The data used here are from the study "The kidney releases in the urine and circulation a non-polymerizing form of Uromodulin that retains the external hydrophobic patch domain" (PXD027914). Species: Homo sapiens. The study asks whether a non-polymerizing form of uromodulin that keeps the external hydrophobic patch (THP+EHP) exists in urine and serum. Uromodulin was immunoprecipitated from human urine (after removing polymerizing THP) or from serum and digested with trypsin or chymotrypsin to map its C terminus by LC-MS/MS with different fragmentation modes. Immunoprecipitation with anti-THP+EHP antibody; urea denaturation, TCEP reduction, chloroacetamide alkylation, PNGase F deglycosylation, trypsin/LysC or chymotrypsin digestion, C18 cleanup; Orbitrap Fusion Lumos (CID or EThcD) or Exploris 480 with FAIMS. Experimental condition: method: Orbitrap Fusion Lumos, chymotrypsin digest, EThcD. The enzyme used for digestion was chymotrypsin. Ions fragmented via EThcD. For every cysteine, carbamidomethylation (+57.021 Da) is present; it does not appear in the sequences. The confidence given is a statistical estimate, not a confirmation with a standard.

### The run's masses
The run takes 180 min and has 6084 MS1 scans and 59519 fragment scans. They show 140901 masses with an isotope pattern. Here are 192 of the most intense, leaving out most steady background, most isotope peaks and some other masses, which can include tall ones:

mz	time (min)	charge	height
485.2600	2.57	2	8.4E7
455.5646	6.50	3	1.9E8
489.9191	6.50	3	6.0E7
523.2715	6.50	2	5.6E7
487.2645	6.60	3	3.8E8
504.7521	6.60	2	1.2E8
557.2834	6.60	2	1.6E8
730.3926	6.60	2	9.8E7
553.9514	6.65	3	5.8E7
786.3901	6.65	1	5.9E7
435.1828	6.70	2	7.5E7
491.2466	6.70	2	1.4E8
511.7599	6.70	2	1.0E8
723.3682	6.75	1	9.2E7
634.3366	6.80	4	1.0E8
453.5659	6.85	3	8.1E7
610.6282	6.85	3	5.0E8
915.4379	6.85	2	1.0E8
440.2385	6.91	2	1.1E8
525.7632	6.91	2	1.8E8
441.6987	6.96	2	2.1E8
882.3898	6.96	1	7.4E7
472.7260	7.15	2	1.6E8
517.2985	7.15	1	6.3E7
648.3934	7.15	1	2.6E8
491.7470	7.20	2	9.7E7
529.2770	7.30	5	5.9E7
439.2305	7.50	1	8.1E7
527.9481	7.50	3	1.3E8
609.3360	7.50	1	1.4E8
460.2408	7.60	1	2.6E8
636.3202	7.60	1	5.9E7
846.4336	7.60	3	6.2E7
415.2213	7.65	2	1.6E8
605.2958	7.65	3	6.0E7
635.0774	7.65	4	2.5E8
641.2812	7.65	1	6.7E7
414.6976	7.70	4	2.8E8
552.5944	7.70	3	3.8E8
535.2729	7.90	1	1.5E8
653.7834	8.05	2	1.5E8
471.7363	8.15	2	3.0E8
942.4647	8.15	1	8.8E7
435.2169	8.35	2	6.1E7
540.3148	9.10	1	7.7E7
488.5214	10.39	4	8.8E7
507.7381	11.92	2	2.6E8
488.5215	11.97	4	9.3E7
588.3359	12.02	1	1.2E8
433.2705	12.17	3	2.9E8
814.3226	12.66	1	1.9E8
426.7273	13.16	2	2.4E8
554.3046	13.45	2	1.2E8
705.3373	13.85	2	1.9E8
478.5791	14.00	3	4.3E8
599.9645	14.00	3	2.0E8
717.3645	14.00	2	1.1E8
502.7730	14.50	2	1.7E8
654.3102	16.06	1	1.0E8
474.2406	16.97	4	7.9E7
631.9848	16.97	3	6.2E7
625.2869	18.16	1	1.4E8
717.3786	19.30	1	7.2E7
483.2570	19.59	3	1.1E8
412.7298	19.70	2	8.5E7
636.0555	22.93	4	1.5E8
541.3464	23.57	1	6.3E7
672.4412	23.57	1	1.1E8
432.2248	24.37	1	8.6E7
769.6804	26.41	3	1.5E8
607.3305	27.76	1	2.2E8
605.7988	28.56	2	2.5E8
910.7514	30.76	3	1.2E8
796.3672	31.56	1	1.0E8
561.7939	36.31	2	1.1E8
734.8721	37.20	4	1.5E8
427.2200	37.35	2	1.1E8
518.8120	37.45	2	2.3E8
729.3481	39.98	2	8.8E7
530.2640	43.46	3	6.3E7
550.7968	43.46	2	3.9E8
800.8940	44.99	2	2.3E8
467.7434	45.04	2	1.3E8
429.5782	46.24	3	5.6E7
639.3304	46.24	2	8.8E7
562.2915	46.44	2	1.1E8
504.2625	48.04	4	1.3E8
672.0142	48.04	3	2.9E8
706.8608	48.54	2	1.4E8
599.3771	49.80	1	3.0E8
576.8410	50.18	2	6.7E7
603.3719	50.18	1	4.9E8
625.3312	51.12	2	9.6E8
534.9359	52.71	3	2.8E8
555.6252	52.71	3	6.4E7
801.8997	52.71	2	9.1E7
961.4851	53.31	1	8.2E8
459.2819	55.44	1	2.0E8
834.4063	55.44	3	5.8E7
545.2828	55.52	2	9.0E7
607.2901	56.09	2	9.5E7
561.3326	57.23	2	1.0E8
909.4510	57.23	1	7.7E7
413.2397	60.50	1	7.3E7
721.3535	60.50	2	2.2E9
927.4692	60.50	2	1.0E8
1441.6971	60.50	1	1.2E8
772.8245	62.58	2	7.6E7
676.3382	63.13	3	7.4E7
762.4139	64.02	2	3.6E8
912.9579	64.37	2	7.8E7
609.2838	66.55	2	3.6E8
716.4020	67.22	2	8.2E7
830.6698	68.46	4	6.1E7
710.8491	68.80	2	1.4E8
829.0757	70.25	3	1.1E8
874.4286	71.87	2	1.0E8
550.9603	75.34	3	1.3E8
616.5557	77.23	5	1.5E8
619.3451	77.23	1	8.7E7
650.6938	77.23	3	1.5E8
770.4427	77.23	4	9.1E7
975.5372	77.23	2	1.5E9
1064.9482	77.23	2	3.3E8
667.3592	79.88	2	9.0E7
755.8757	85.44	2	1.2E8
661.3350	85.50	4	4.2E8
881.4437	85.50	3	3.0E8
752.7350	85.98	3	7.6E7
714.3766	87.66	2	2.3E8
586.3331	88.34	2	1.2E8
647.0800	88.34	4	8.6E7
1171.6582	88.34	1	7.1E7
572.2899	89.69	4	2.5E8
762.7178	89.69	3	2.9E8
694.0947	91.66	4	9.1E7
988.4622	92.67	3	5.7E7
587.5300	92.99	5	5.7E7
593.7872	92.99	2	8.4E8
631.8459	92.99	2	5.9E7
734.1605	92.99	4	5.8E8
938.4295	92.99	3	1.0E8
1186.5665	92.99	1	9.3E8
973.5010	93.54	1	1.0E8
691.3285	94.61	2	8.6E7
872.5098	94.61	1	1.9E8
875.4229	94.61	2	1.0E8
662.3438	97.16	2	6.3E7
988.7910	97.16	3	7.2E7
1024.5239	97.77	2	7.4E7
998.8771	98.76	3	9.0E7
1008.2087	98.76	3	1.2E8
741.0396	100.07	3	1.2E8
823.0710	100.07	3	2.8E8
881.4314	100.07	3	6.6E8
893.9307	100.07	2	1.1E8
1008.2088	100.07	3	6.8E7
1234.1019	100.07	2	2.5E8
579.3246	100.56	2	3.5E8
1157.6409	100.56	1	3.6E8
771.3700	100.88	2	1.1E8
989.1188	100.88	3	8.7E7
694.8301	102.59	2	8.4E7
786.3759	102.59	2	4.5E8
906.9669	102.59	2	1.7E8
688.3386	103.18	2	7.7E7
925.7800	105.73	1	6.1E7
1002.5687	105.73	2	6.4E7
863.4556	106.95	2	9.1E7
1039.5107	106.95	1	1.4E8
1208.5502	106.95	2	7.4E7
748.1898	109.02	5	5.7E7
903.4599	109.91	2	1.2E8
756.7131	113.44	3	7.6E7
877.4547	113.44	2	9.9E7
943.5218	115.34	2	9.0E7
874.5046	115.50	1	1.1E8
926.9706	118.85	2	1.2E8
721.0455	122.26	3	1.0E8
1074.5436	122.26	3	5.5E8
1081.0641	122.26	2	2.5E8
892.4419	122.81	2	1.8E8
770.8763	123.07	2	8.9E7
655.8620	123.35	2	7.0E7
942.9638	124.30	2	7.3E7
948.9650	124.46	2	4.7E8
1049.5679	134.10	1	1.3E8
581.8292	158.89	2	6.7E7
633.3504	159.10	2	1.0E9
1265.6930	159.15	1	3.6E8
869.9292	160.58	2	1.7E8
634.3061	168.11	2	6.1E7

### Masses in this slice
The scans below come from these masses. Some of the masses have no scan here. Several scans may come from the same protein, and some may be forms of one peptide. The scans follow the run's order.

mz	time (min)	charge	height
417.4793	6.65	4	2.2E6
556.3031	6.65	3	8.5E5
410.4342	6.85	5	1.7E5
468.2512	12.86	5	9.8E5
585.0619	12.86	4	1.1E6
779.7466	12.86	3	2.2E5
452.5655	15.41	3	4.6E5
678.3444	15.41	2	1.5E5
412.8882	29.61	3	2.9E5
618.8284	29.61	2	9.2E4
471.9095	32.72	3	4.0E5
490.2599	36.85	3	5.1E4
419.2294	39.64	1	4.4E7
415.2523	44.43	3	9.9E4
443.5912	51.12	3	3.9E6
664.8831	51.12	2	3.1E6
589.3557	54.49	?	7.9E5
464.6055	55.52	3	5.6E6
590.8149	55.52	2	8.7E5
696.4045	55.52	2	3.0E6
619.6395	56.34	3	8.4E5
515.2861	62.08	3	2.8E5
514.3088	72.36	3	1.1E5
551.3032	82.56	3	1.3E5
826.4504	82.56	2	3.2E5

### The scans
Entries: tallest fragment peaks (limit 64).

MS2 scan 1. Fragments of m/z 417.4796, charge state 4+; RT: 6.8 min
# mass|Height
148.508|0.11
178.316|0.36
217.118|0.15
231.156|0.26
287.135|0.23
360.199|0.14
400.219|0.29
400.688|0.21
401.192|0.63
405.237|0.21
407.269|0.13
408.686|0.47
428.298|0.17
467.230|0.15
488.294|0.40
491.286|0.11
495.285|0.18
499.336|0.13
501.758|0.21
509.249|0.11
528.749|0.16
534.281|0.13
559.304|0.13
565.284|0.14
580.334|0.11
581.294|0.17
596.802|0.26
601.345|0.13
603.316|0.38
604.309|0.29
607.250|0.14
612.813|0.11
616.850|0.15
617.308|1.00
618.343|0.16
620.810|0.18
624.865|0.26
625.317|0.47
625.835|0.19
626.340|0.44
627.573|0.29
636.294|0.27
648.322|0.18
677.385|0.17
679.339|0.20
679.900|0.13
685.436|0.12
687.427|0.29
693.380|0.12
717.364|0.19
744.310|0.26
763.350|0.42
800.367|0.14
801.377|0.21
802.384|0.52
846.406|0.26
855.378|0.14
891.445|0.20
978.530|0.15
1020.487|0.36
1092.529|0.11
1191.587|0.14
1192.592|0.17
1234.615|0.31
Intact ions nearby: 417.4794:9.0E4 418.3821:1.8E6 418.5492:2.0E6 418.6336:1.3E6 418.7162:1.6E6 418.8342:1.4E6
Hits:
* KKPGASVKVSCKASGY (fairly high, 90%)
Fragment matches: [(407.269, "c8(2+)"), (428.298, "c4"), (499.336, "c5"), (509.249, "z5"), (580.334, "c11(2+)"), (620.810, "z12(2+)"), (648.322, "y13-H2O(2+)"), (679.900, "c13(2+)"), (685.436, "c7"), (855.378, "z8")]

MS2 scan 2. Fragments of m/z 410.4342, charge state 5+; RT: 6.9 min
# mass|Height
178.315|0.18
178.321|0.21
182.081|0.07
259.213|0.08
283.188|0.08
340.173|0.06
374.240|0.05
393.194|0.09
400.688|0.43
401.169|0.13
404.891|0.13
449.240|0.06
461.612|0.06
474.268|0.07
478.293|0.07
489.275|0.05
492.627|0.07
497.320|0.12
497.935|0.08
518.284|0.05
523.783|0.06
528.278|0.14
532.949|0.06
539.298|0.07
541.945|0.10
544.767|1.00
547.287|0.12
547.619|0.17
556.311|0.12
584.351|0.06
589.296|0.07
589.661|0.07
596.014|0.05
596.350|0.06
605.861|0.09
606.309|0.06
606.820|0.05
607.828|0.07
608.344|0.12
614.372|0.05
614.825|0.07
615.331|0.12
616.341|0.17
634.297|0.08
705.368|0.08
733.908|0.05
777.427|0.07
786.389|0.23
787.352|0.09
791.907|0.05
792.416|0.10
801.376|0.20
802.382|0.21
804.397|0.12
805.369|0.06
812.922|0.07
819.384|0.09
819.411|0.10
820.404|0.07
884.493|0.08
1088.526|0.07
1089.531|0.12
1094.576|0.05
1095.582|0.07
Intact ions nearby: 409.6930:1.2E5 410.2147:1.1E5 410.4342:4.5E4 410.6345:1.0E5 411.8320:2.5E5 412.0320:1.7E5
Hits:
* KHTISKSREVAKHPPAVY (fairly high, 90%)
Fragment matches: [(182.081, "y1"), (283.188, "c2"), (449.240, "y4"), (461.612, "c12(3+)"), (478.293, "c8(2+)"), (489.275, "z13(3+)"), (497.320, "c4"), (518.284, "z14(3+)"), (547.287, "y10-NH3(2+)"), (584.351, "c5"), (589.661, "z16(3+)"), (1094.576, "z10"), (1095.582, "z10+H")]

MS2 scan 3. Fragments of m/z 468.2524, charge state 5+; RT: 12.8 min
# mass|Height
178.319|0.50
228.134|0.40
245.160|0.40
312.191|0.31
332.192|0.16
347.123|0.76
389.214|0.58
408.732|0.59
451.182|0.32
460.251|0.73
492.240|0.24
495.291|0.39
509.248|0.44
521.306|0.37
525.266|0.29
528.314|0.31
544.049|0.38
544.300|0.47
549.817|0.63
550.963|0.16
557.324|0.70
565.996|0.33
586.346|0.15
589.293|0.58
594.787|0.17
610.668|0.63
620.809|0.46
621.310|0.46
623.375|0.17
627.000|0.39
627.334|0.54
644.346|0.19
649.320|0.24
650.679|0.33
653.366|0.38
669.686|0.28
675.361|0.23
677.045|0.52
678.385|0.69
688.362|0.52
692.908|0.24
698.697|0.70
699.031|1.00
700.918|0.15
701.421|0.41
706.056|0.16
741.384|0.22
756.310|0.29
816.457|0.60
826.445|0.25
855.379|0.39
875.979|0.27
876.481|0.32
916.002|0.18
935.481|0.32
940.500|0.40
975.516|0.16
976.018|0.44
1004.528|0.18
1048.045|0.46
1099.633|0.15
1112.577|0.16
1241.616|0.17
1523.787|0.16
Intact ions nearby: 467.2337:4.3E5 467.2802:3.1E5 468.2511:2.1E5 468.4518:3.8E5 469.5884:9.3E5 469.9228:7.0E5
Compared with scan 1, the neutral mass is about 670.34 Da heavier. Recurring here: scan 1's z5, z8 and z12(2+).
Hits:
* VQSGAEVKKPGASVKVSCKASGY (high, 99%)
Fragment matches: [(228.134, "b2"), (245.160, "c2"), (332.192, "c3"), (389.214, "c4"), (408.732, "c8(2+)"), (460.251, "c5"), (492.240, "z9(2+)"), (495.291, "c15(3+)"), (509.248, "z5"), (521.306, "c10(2+)"), (525.266, "y5"), (528.314, "c16(3+)"), (549.817, "c11(2+)"), (550.963, "z16(3+)"), (557.324, "c17(3+)"), (589.293, "c6"), (610.668, "c18(3+)"), (620.809, "z12(2+)"), (621.310, "z12(2+)+i"), (627.000, "z18(3+)"), (627.334, "z18(3+)+i"), (649.320, "z13(2+)"), (650.679, "z19(3+)"), (653.366, "c19(3+)"), (669.686, "z20(3+)"), (677.045, "c20(3+)"), (678.385, "c14(2+)"), (688.362, "c7"), (698.697, "z21(3+)"), (699.031, "z21(3+)+i"), (706.056, "c21(3+)"), (741.384, "z22(3+)"), (756.310, "z7"), (816.457, "c8"), (855.379, "z8"), (975.516, "z19(2+)"), (1241.616, "z12+H"), (1523.787, "z15+H")]

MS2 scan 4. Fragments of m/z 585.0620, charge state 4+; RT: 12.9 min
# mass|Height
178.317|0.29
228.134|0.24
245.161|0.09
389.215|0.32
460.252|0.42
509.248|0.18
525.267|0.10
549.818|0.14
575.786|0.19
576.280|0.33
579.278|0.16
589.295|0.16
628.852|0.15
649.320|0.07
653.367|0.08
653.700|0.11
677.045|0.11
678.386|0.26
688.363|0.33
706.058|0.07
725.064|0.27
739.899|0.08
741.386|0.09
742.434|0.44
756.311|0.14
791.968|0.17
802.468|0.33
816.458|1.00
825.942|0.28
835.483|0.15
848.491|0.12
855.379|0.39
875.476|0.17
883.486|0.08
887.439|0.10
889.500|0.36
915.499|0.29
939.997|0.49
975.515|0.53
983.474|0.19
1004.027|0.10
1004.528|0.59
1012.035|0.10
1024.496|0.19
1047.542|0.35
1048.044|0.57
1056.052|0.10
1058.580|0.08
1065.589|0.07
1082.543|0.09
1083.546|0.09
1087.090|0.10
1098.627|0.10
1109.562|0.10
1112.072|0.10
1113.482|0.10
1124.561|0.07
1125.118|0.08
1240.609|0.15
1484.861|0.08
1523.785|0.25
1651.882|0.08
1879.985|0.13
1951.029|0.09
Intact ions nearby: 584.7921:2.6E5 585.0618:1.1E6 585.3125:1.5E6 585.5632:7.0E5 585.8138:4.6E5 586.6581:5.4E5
Same neutral mass as scan 3, at another charge and at about the same time. Recurring here: scan 3's c21(3+), y5, z5, z7, z8, z13(2+), z19(2+) and z22(3+).
Hits:
* VQSGAEVKKPGASVKVSCKASGY (high, 99%)
Fragment matches: [(228.134, "b2"), (245.161, "c2"), (389.215, "c4"), (460.252, "c5"), (509.248, "z5"), (525.267, "y5"), (549.818, "c11(2+)"), (589.295, "c6"), (628.852, "c13(2+)"), (649.320, "z13(2+)"), (653.367, "c19(3+)"), (653.700, "c19(3+)+i"), (677.045, "c20(3+)"), (678.386, "c14(2+)"), (688.363, "c7"), (706.058, "c21(3+)"), (725.064, "c22(3+)"), (741.386, "z22(3+)"), (742.434, "c15(2+)"), (756.311, "z7"), (791.968, "c16(2+)"), (816.458, "c8"), (825.942, "z16(2+)"), (835.483, "c17(2+)"), (855.379, "z8"), (875.476, "z17(2+)"), (883.486, "y17(2+)"), (915.499, "c18(2+)"), (939.997, "z18(2+)"), (975.515, "z19(2+)"), (983.474, "z9"), (1004.027, "z20(2+)"), (1012.035, "y20(2+)"), (1047.542, "z21(2+)"), (1048.044, "z21(2+)+i"), (1058.580, "c21(2+)"), (1082.543, "z10"), (1083.546, "z10+H"), (1087.090, "c22(2+)"), (1098.627, "c11"), (1240.609, "z12"), (1523.785, "z15+H"), (1651.882, "z16+H"), (1879.985, "z18+H"), (1951.029, "z19+H")]

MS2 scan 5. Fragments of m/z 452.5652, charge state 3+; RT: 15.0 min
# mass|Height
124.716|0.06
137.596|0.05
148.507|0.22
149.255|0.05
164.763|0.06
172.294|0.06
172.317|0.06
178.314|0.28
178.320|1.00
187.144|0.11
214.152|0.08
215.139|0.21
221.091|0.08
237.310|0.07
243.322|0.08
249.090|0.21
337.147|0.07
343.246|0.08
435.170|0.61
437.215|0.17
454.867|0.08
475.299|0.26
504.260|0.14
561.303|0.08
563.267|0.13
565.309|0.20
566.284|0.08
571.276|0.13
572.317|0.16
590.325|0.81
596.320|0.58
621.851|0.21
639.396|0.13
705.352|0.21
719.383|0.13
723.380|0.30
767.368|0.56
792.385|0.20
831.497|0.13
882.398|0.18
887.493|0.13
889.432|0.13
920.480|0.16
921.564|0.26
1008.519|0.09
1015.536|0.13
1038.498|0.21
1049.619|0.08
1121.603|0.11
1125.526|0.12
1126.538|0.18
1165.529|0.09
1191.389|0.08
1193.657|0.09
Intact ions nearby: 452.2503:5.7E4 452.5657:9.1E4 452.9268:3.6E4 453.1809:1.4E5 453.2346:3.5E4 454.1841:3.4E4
Hits:
* TISRDDSKSIAY (high, 99%)
Fragment matches: [(187.144, "a2"), (215.139, "b2"), (437.215, "z4"), (475.299, "c4"), (504.260, "c9(2+)"), (563.267, "z10(2+)"), (565.309, "z5"), (571.276, "y10(2+)"), (590.325, "c5"), (596.320, "c11(2+)"), (705.352, "c6"), (767.368, "z7"), (792.385, "c7"), (882.398, "z8"), (920.480, "c8"), (1038.498, "z9"), (1125.526, "z10"), (1126.538, "z10+H")]

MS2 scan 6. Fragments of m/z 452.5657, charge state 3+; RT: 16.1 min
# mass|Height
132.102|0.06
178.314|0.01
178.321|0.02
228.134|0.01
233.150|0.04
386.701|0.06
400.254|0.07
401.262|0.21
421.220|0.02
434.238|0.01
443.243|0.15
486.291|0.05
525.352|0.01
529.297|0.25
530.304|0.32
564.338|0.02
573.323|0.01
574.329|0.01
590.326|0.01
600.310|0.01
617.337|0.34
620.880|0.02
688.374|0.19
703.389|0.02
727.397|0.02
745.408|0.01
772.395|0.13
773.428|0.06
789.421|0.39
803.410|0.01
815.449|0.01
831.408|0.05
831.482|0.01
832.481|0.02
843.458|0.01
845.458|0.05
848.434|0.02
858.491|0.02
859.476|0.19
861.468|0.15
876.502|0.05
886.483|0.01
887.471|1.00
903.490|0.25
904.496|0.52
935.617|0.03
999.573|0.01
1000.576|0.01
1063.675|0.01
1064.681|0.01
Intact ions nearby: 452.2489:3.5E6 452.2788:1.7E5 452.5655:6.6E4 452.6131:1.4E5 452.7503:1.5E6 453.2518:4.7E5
Hits:
* TISRDDSKSIAY (low, 60%)
Fragment matches: [(590.326, "c5")]

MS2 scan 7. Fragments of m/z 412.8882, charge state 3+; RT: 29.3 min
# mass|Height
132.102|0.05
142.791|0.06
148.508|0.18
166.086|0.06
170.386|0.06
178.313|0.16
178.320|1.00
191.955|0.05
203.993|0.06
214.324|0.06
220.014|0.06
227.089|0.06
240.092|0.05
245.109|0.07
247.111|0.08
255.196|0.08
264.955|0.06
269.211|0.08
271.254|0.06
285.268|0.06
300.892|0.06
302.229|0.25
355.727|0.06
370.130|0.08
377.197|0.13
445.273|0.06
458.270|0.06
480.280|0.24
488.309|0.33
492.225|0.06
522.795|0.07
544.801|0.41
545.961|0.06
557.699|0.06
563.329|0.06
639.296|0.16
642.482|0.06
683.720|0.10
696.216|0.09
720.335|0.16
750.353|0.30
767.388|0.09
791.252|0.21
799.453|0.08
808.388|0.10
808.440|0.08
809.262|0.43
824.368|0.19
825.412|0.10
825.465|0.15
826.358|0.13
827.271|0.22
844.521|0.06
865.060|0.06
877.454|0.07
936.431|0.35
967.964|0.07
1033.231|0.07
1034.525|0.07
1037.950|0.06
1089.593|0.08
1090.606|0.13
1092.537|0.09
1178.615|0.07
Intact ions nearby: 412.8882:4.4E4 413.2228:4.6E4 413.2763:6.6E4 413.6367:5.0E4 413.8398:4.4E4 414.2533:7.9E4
Hits:
* KRWRDSLEF (fairly high, 90%)
Fragment matches: [(166.086, "y1"), (302.229, "c2"), (480.280, "c7(2+)"), (488.309, "c3"), (544.801, "c8(2+)"), (750.353, "z6"), (936.431, "z7"), (1092.537, "z8")]

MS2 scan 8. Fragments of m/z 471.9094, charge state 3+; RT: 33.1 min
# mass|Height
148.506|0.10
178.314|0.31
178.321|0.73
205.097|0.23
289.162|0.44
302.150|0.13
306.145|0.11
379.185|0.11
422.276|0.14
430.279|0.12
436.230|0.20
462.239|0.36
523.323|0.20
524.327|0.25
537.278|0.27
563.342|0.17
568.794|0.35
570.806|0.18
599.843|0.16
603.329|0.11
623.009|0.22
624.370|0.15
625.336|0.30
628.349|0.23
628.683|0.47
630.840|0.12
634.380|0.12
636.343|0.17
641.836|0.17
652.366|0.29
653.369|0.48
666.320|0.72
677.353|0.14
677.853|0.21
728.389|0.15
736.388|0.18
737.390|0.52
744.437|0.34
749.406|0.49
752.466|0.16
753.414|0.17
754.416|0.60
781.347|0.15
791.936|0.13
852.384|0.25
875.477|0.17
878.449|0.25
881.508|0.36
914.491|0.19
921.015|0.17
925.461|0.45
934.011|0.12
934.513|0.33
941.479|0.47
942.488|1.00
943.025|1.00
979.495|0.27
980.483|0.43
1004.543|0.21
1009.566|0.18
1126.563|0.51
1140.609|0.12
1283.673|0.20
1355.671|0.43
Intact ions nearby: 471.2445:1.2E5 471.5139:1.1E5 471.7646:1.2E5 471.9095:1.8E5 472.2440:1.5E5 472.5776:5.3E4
Hits:
* DRFTEDAKRLY (high, 99%)
Fragment matches: [(289.162, "c2"), (436.230, "c3"), (537.278, "c4"), (563.342, "z4"), (568.794, "c9(2+)"), (625.336, "c10(2+)"), (634.380, "z5"), (641.836, "z10(2+)"), (666.320, "c5"), (749.406, "z6"), (781.347, "c6"), (852.384, "c7"), (878.449, "z7"), (979.495, "z8"), (980.483, "c8"), (1126.563, "z9"), (1283.673, "z10+H")]

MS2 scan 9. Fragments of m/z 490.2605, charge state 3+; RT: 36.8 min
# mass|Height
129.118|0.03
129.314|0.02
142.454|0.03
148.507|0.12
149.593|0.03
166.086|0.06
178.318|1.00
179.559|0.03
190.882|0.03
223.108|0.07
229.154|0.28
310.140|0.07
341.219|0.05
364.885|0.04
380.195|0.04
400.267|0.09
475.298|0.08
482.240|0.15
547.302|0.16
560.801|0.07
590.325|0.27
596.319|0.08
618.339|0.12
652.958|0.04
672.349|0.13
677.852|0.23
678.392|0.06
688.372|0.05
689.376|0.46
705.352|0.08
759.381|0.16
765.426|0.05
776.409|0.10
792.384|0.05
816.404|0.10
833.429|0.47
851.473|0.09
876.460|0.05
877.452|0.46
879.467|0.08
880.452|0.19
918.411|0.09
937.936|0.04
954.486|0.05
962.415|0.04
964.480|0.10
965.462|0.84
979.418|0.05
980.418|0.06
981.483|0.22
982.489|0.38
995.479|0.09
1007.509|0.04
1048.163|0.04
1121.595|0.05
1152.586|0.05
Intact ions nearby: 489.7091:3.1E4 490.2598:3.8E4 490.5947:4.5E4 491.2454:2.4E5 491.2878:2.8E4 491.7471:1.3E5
Compared with scan 5, this peptide measures about 113.09 Da heavier. Recurring here: that scan's c4, c5, c6, c7 and c11(2+). Shifted by that mass, divided by the ion's charge: scan 5's c9(2+) to 560.801 (c10(2+) here), z5 to 678.392 (z6 here), z7 to 880.452 (z8 here), z8 to 995.479 (z9 here).
Hits:
* TISRDDSKSIAYL (high, 99%)
Fragment matches: [(475.298, "c4"), (560.801, "c10(2+)"), (590.325, "c5"), (596.319, "c11(2+)"), (677.852, "c12(2+)"), (678.392, "z6"), (705.352, "c6"), (765.426, "z7"), (792.384, "c7"), (880.452, "z8"), (995.479, "z9"), (1007.509, "c9"), (1152.586, "z10+H")]

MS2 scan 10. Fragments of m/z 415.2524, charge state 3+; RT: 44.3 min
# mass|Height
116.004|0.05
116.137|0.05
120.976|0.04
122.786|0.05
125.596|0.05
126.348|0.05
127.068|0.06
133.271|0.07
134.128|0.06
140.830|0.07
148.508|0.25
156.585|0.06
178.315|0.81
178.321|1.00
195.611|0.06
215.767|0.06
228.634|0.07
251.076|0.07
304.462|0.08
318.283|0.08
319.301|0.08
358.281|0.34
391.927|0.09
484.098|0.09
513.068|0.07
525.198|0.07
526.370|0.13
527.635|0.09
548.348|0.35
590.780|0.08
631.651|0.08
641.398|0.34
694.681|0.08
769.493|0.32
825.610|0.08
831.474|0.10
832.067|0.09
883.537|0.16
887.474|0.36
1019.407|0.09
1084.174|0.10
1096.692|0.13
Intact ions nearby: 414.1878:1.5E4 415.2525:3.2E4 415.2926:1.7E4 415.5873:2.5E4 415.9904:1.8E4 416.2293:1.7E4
Hits:
* VLKAPDKNVIF (high, 99%)
Fragment matches: [(358.281, "c3"), (526.370, "c5"), (548.348, "c10(2+)"), (641.398, "c6"), (769.493, "c7"), (883.537, "c8"), (887.474, "z8")]

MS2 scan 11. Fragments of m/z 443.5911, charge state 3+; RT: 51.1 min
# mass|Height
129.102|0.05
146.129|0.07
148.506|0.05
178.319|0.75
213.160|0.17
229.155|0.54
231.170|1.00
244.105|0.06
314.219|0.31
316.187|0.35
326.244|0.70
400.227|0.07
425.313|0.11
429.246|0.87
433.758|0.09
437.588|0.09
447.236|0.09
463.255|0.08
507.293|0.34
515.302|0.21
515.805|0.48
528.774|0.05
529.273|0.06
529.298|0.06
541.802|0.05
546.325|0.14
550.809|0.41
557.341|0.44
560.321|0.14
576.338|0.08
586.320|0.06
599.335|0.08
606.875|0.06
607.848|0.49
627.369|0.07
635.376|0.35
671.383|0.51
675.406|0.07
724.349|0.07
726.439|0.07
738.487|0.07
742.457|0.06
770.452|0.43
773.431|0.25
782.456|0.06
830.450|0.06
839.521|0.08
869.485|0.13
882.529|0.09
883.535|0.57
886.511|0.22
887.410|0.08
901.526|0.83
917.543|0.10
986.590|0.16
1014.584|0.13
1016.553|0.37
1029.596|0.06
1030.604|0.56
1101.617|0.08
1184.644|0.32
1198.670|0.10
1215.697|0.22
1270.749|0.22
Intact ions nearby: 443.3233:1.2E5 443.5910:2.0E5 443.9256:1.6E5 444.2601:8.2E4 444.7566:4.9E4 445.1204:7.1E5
Hits:
* KAPDKNVIFSPL (high, 99%)
Fragment matches: [(146.129, "c1"), (213.160, "VI internal"), (229.155, "y2"), (314.219, "c3"), (316.187, "y3"), (429.246, "c4"), (433.758, "b8(2+)"), (437.588, "precursor-H2O(3+)"), (447.236, "z4"), (463.255, "y4"), (507.293, "b9(2+)"), (515.805, "c9(2+)"), (541.802, "b10-H2O(2+)"), (550.809, "b10(2+)"), (557.341, "c5"), (560.321, "z5"), (576.338, "y5"), (599.335, "b11(2+)"), (607.848, "c11(2+)"), (671.383, "c6"), (675.406, "y6"), (770.452, "c7"), (773.431, "z7"), (882.529, "c8-H"), (883.535, "c8"), (901.526, "z8"), (917.543, "y8"), (1016.553, "z9"), (1029.596, "c9-H"), (1030.604, "c9"), (1184.644, "z11")]

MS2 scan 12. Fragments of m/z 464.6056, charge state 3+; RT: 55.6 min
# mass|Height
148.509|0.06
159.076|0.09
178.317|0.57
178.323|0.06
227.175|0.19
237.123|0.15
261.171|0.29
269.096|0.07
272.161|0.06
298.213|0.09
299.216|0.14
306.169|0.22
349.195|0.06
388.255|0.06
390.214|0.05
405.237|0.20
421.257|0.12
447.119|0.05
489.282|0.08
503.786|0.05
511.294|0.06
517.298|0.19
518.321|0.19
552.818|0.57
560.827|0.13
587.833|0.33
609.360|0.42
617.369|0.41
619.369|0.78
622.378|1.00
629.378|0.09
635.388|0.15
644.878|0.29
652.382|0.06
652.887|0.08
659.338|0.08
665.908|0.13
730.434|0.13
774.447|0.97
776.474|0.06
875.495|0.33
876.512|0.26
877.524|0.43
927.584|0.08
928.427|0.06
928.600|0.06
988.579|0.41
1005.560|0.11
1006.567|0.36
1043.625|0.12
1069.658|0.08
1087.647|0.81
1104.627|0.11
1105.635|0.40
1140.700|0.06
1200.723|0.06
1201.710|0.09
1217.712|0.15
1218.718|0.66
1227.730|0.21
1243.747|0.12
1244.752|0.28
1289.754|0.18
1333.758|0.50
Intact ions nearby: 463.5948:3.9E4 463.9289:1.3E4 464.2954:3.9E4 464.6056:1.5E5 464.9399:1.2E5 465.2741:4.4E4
Hits:
* SALVETRTIVRF (high, 99%)
Fragment matches: [(159.076, "b2"), (272.161, "b3"), (306.169, "z2"), (388.255, "c4"), (405.237, "z3"), (421.257, "y3"), (511.294, "y8(2+)"), (517.298, "c5"), (518.321, "z4"), (552.818, "z9(2+)"), (560.827, "y9(2+)"), (609.360, "z10(2+)"), (617.369, "y10(2+)"), (619.369, "z5"), (622.378, "c11(2+)"), (635.388, "y5"), (644.878, "z11(2+)"), (652.887, "y11(2+)"), (774.447, "c7"), (776.474, "z6+H"), (875.495, "c8"), (876.512, "z7"), (877.524, "z7+H"), (988.579, "c9"), (1005.560, "z8"), (1006.567, "z8+H"), (1087.647, "c10"), (1104.627, "z9"), (1105.635, "z9+H"), (1217.712, "z10"), (1218.718, "z10+H"), (1243.747, "c11"), (1289.754, "z11+H")]

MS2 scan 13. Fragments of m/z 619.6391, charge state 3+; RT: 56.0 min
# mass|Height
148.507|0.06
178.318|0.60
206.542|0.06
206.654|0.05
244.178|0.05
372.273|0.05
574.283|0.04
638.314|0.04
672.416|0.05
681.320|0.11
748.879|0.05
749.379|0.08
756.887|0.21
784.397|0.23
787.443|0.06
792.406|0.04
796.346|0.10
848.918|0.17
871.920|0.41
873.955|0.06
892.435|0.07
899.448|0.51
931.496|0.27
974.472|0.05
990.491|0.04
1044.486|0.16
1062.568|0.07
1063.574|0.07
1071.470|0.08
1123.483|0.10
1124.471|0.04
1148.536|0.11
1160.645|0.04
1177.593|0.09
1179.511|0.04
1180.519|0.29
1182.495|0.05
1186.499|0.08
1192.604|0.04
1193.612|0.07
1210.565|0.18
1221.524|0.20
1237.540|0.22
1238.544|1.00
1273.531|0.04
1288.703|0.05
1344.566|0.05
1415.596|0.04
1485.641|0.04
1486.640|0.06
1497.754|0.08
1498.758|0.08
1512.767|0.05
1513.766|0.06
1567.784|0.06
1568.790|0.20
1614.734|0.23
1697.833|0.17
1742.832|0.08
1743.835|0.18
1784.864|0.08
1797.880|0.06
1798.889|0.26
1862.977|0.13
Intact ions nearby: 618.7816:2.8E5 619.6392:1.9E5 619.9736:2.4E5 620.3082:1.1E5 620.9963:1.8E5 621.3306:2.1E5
Hits:
* GSEAFATDFQDSAAAKKL (high, 99%)
Fragment matches: [(244.178, "z2"), (372.273, "z3"), (672.416, "z7"), (681.320, "c7"), (748.879, "z14(2+)"), (749.379, "z14(2+)+i"), (756.887, "y14(2+)"), (784.397, "z15(2+)"), (787.443, "z8"), (792.406, "y15(2+)"), (796.346, "c8"), (848.918, "z16(2+)"), (871.920, "c17(2+)"), (892.435, "z17(2+)"), (1062.568, "z10"), (1063.574, "z10+H"), (1071.470, "c10"), (1177.593, "z11"), (1186.499, "c11"), (1193.612, "y11"), (1273.531, "c12"), (1344.566, "c13"), (1415.596, "c14"), (1485.641, "c15-H"), (1486.640, "c15"), (1497.754, "z14+H"), (1498.758, "z14+H+i"), (1512.767, "y14"), (1513.766, "y14+i"), (1567.784, "z15"), (1568.790, "z15+H"), (1614.734, "c16"), (1697.833, "z16+H"), (1742.832, "c17"), (1784.864, "z17+H")]

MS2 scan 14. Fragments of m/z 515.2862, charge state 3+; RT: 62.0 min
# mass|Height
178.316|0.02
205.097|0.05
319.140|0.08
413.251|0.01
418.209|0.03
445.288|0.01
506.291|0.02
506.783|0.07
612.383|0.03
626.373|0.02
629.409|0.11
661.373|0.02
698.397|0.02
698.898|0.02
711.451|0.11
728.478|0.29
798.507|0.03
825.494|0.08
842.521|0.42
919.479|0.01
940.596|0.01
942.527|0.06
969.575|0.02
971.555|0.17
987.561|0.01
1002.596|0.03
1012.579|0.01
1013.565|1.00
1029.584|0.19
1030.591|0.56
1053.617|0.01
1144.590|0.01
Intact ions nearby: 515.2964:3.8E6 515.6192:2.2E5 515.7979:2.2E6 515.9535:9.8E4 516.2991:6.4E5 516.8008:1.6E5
Hits:
* VRQAPGKGLEWVGF (fairly high, 90%)
Fragment matches: [(205.097, "y2-H2O"), (626.373, "c6"), (661.373, "b12(2+)"), (698.397, "c13(2+)"), (698.898, "c13(2+)+i"), (919.479, "z8"), (1053.617, "c10"), (1144.590, "z11")]

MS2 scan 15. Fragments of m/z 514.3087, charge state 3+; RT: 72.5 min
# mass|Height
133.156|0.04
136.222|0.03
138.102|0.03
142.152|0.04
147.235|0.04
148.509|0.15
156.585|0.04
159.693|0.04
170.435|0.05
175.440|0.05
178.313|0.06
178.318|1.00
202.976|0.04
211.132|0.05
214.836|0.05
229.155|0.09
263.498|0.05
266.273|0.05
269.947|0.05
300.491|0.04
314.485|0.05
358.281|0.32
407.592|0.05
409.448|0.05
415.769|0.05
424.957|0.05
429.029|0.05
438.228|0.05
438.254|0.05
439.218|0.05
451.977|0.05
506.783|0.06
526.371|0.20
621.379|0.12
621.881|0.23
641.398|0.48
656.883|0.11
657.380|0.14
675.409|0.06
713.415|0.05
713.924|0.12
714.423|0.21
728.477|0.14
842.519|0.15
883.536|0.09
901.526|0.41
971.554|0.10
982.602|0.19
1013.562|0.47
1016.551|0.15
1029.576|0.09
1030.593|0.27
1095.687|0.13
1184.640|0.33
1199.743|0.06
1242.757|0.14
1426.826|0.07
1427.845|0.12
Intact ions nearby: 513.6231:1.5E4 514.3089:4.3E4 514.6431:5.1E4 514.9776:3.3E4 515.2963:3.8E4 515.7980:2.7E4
Against scan 11, this peptide measures about 212.15 Da heavier. The peaks in common include that scan's y2, y6, z8, z9 and z11. Moved by the same mass, divided by the ion's charge: that scan's b10(2+) to 656.883 (b12(2+) here), c1 to 358.281 (c3 here), c3 to 526.371 (c5 here), c4 to 641.398 (c6 here), c6 to 883.536 (c8 here).
Hits:
* VLKAPDKNVIFSPL (high, 99%)
Fragment matches: [(229.155, "y2"), (358.281, "c3"), (526.371, "c5"), (621.881, "c11(2+)"), (641.398, "c6"), (656.883, "b12(2+)"), (657.380, "b12(2+)+i"), (675.409, "y6"), (713.415, "z13(2+)"), (713.924, "c13(2+)"), (883.536, "c8"), (901.526, "z8"), (982.602, "c9"), (1016.551, "z9"), (1095.687, "c10"), (1184.640, "z11"), (1242.757, "c11"), (1426.826, "z13+H")]

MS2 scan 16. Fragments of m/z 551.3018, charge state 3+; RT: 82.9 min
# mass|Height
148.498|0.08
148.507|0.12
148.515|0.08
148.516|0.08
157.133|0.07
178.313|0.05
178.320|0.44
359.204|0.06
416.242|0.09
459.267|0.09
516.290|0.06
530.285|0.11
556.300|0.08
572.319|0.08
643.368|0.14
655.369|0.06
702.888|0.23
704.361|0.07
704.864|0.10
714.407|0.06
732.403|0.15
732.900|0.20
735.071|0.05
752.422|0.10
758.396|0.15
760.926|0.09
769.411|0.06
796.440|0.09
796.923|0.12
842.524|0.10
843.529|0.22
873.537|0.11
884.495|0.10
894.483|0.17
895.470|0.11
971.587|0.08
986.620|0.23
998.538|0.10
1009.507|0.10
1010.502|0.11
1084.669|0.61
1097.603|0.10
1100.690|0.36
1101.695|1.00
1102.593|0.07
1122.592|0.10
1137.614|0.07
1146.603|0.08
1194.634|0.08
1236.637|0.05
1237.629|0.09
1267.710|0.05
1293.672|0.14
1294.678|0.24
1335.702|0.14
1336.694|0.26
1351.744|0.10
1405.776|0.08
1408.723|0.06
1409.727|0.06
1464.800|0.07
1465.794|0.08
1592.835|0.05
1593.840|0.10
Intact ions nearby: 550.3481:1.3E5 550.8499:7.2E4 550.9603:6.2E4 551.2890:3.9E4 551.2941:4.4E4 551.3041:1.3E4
Hits:
* DAVRGSPAINVAVHVF (high, 99%)
Fragment matches: [(459.267, "c4"), (516.290, "c5"), (556.300, "z5"), (572.319, "y5"), (655.369, "z6"), (702.888, "c14(2+)"), (752.422, "c15(2+)"), (760.926, "z15(2+)"), (769.411, "z7"), (884.495, "c9"), (998.538, "c10"), (1097.603, "c11"), (1137.614, "z11"), (1194.634, "z12"), (1267.710, "c13"), (1351.744, "z13+H")]

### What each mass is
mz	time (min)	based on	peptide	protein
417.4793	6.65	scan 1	KKPGASVKVSCKASGY	IGHV1-46 (or a close relative)
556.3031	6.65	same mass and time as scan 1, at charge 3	KKPGASVKVSCKASGY	IGHV1-46 (or a close relative)
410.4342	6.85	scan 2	KHTISKSREVAKHPPAVY	-
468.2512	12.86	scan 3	VQSGAEVKKPGASVKVSCKASGY	IGHV1-46 (or a close relative)
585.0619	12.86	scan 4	VQSGAEVKKPGASVKVSCKASGY	IGHV1-46 (or a close relative)
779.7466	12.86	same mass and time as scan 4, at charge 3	VQSGAEVKKPGASVKVSCKASGY	IGHV1-46 (or a close relative)
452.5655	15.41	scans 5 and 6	TISRDDSKSIAY	IGHV3-49
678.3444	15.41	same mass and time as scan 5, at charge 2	TISRDDSKSIAY	IGHV3-49
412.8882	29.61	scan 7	KRWRDSLEF	SERPINA3
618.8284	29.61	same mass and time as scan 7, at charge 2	KRWRDSLEF	SERPINA3
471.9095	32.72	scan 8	DRFTEDAKRLY	SERPINA3
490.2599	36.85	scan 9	TISRDDSKSIAYL	IGHV3-49
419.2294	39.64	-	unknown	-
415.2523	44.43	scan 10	VLKAPDKNVIF	SERPINA3
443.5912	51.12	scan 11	KAPDKNVIFSPL	SERPINA3
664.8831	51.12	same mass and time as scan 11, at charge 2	KAPDKNVIFSPL	SERPINA3
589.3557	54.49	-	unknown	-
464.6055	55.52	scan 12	SALVETRTIVRF	SERPINA3
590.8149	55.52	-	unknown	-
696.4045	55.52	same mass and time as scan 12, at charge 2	SALVETRTIVRF	SERPINA3
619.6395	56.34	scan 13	GSEAFATDFQDSAAAKKL	SERPINA3
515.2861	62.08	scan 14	VRQAPGKGLEWVGF	IGHV3-49
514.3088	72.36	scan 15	VLKAPDKNVIFSPL	SERPINA3
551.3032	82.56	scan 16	DAVRGSPAINVAVHVF	TTR
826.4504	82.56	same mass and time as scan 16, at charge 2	DAVRGSPAINVAVHVF	TTR

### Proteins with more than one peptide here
- Scans 1, 3 and 4: 2 peptides of Immunoglobulin heavy variable 1-46 (IGHV1-46, P01743). These scans cover residues 24-46 of its 117 residues. Each could also come from a close relative.
- Scans 5, 9 and 14: 3 peptides of Immunoglobulin heavy variable 3-49 (IGHV3-49, A0A0A0MS15). These scans cover residues 56-69 and 90-102 of its 119 residues. Scan 6 may belong here too.
- Scans 7, 8, 10, 11, 12, 13 and 15: 7 peptides of Alpha-1-antichymotrypsin (SERPINA3, P01011). These scans cover residues 65-78, 151-179, 297-305 and 384-395 of its 423 residues.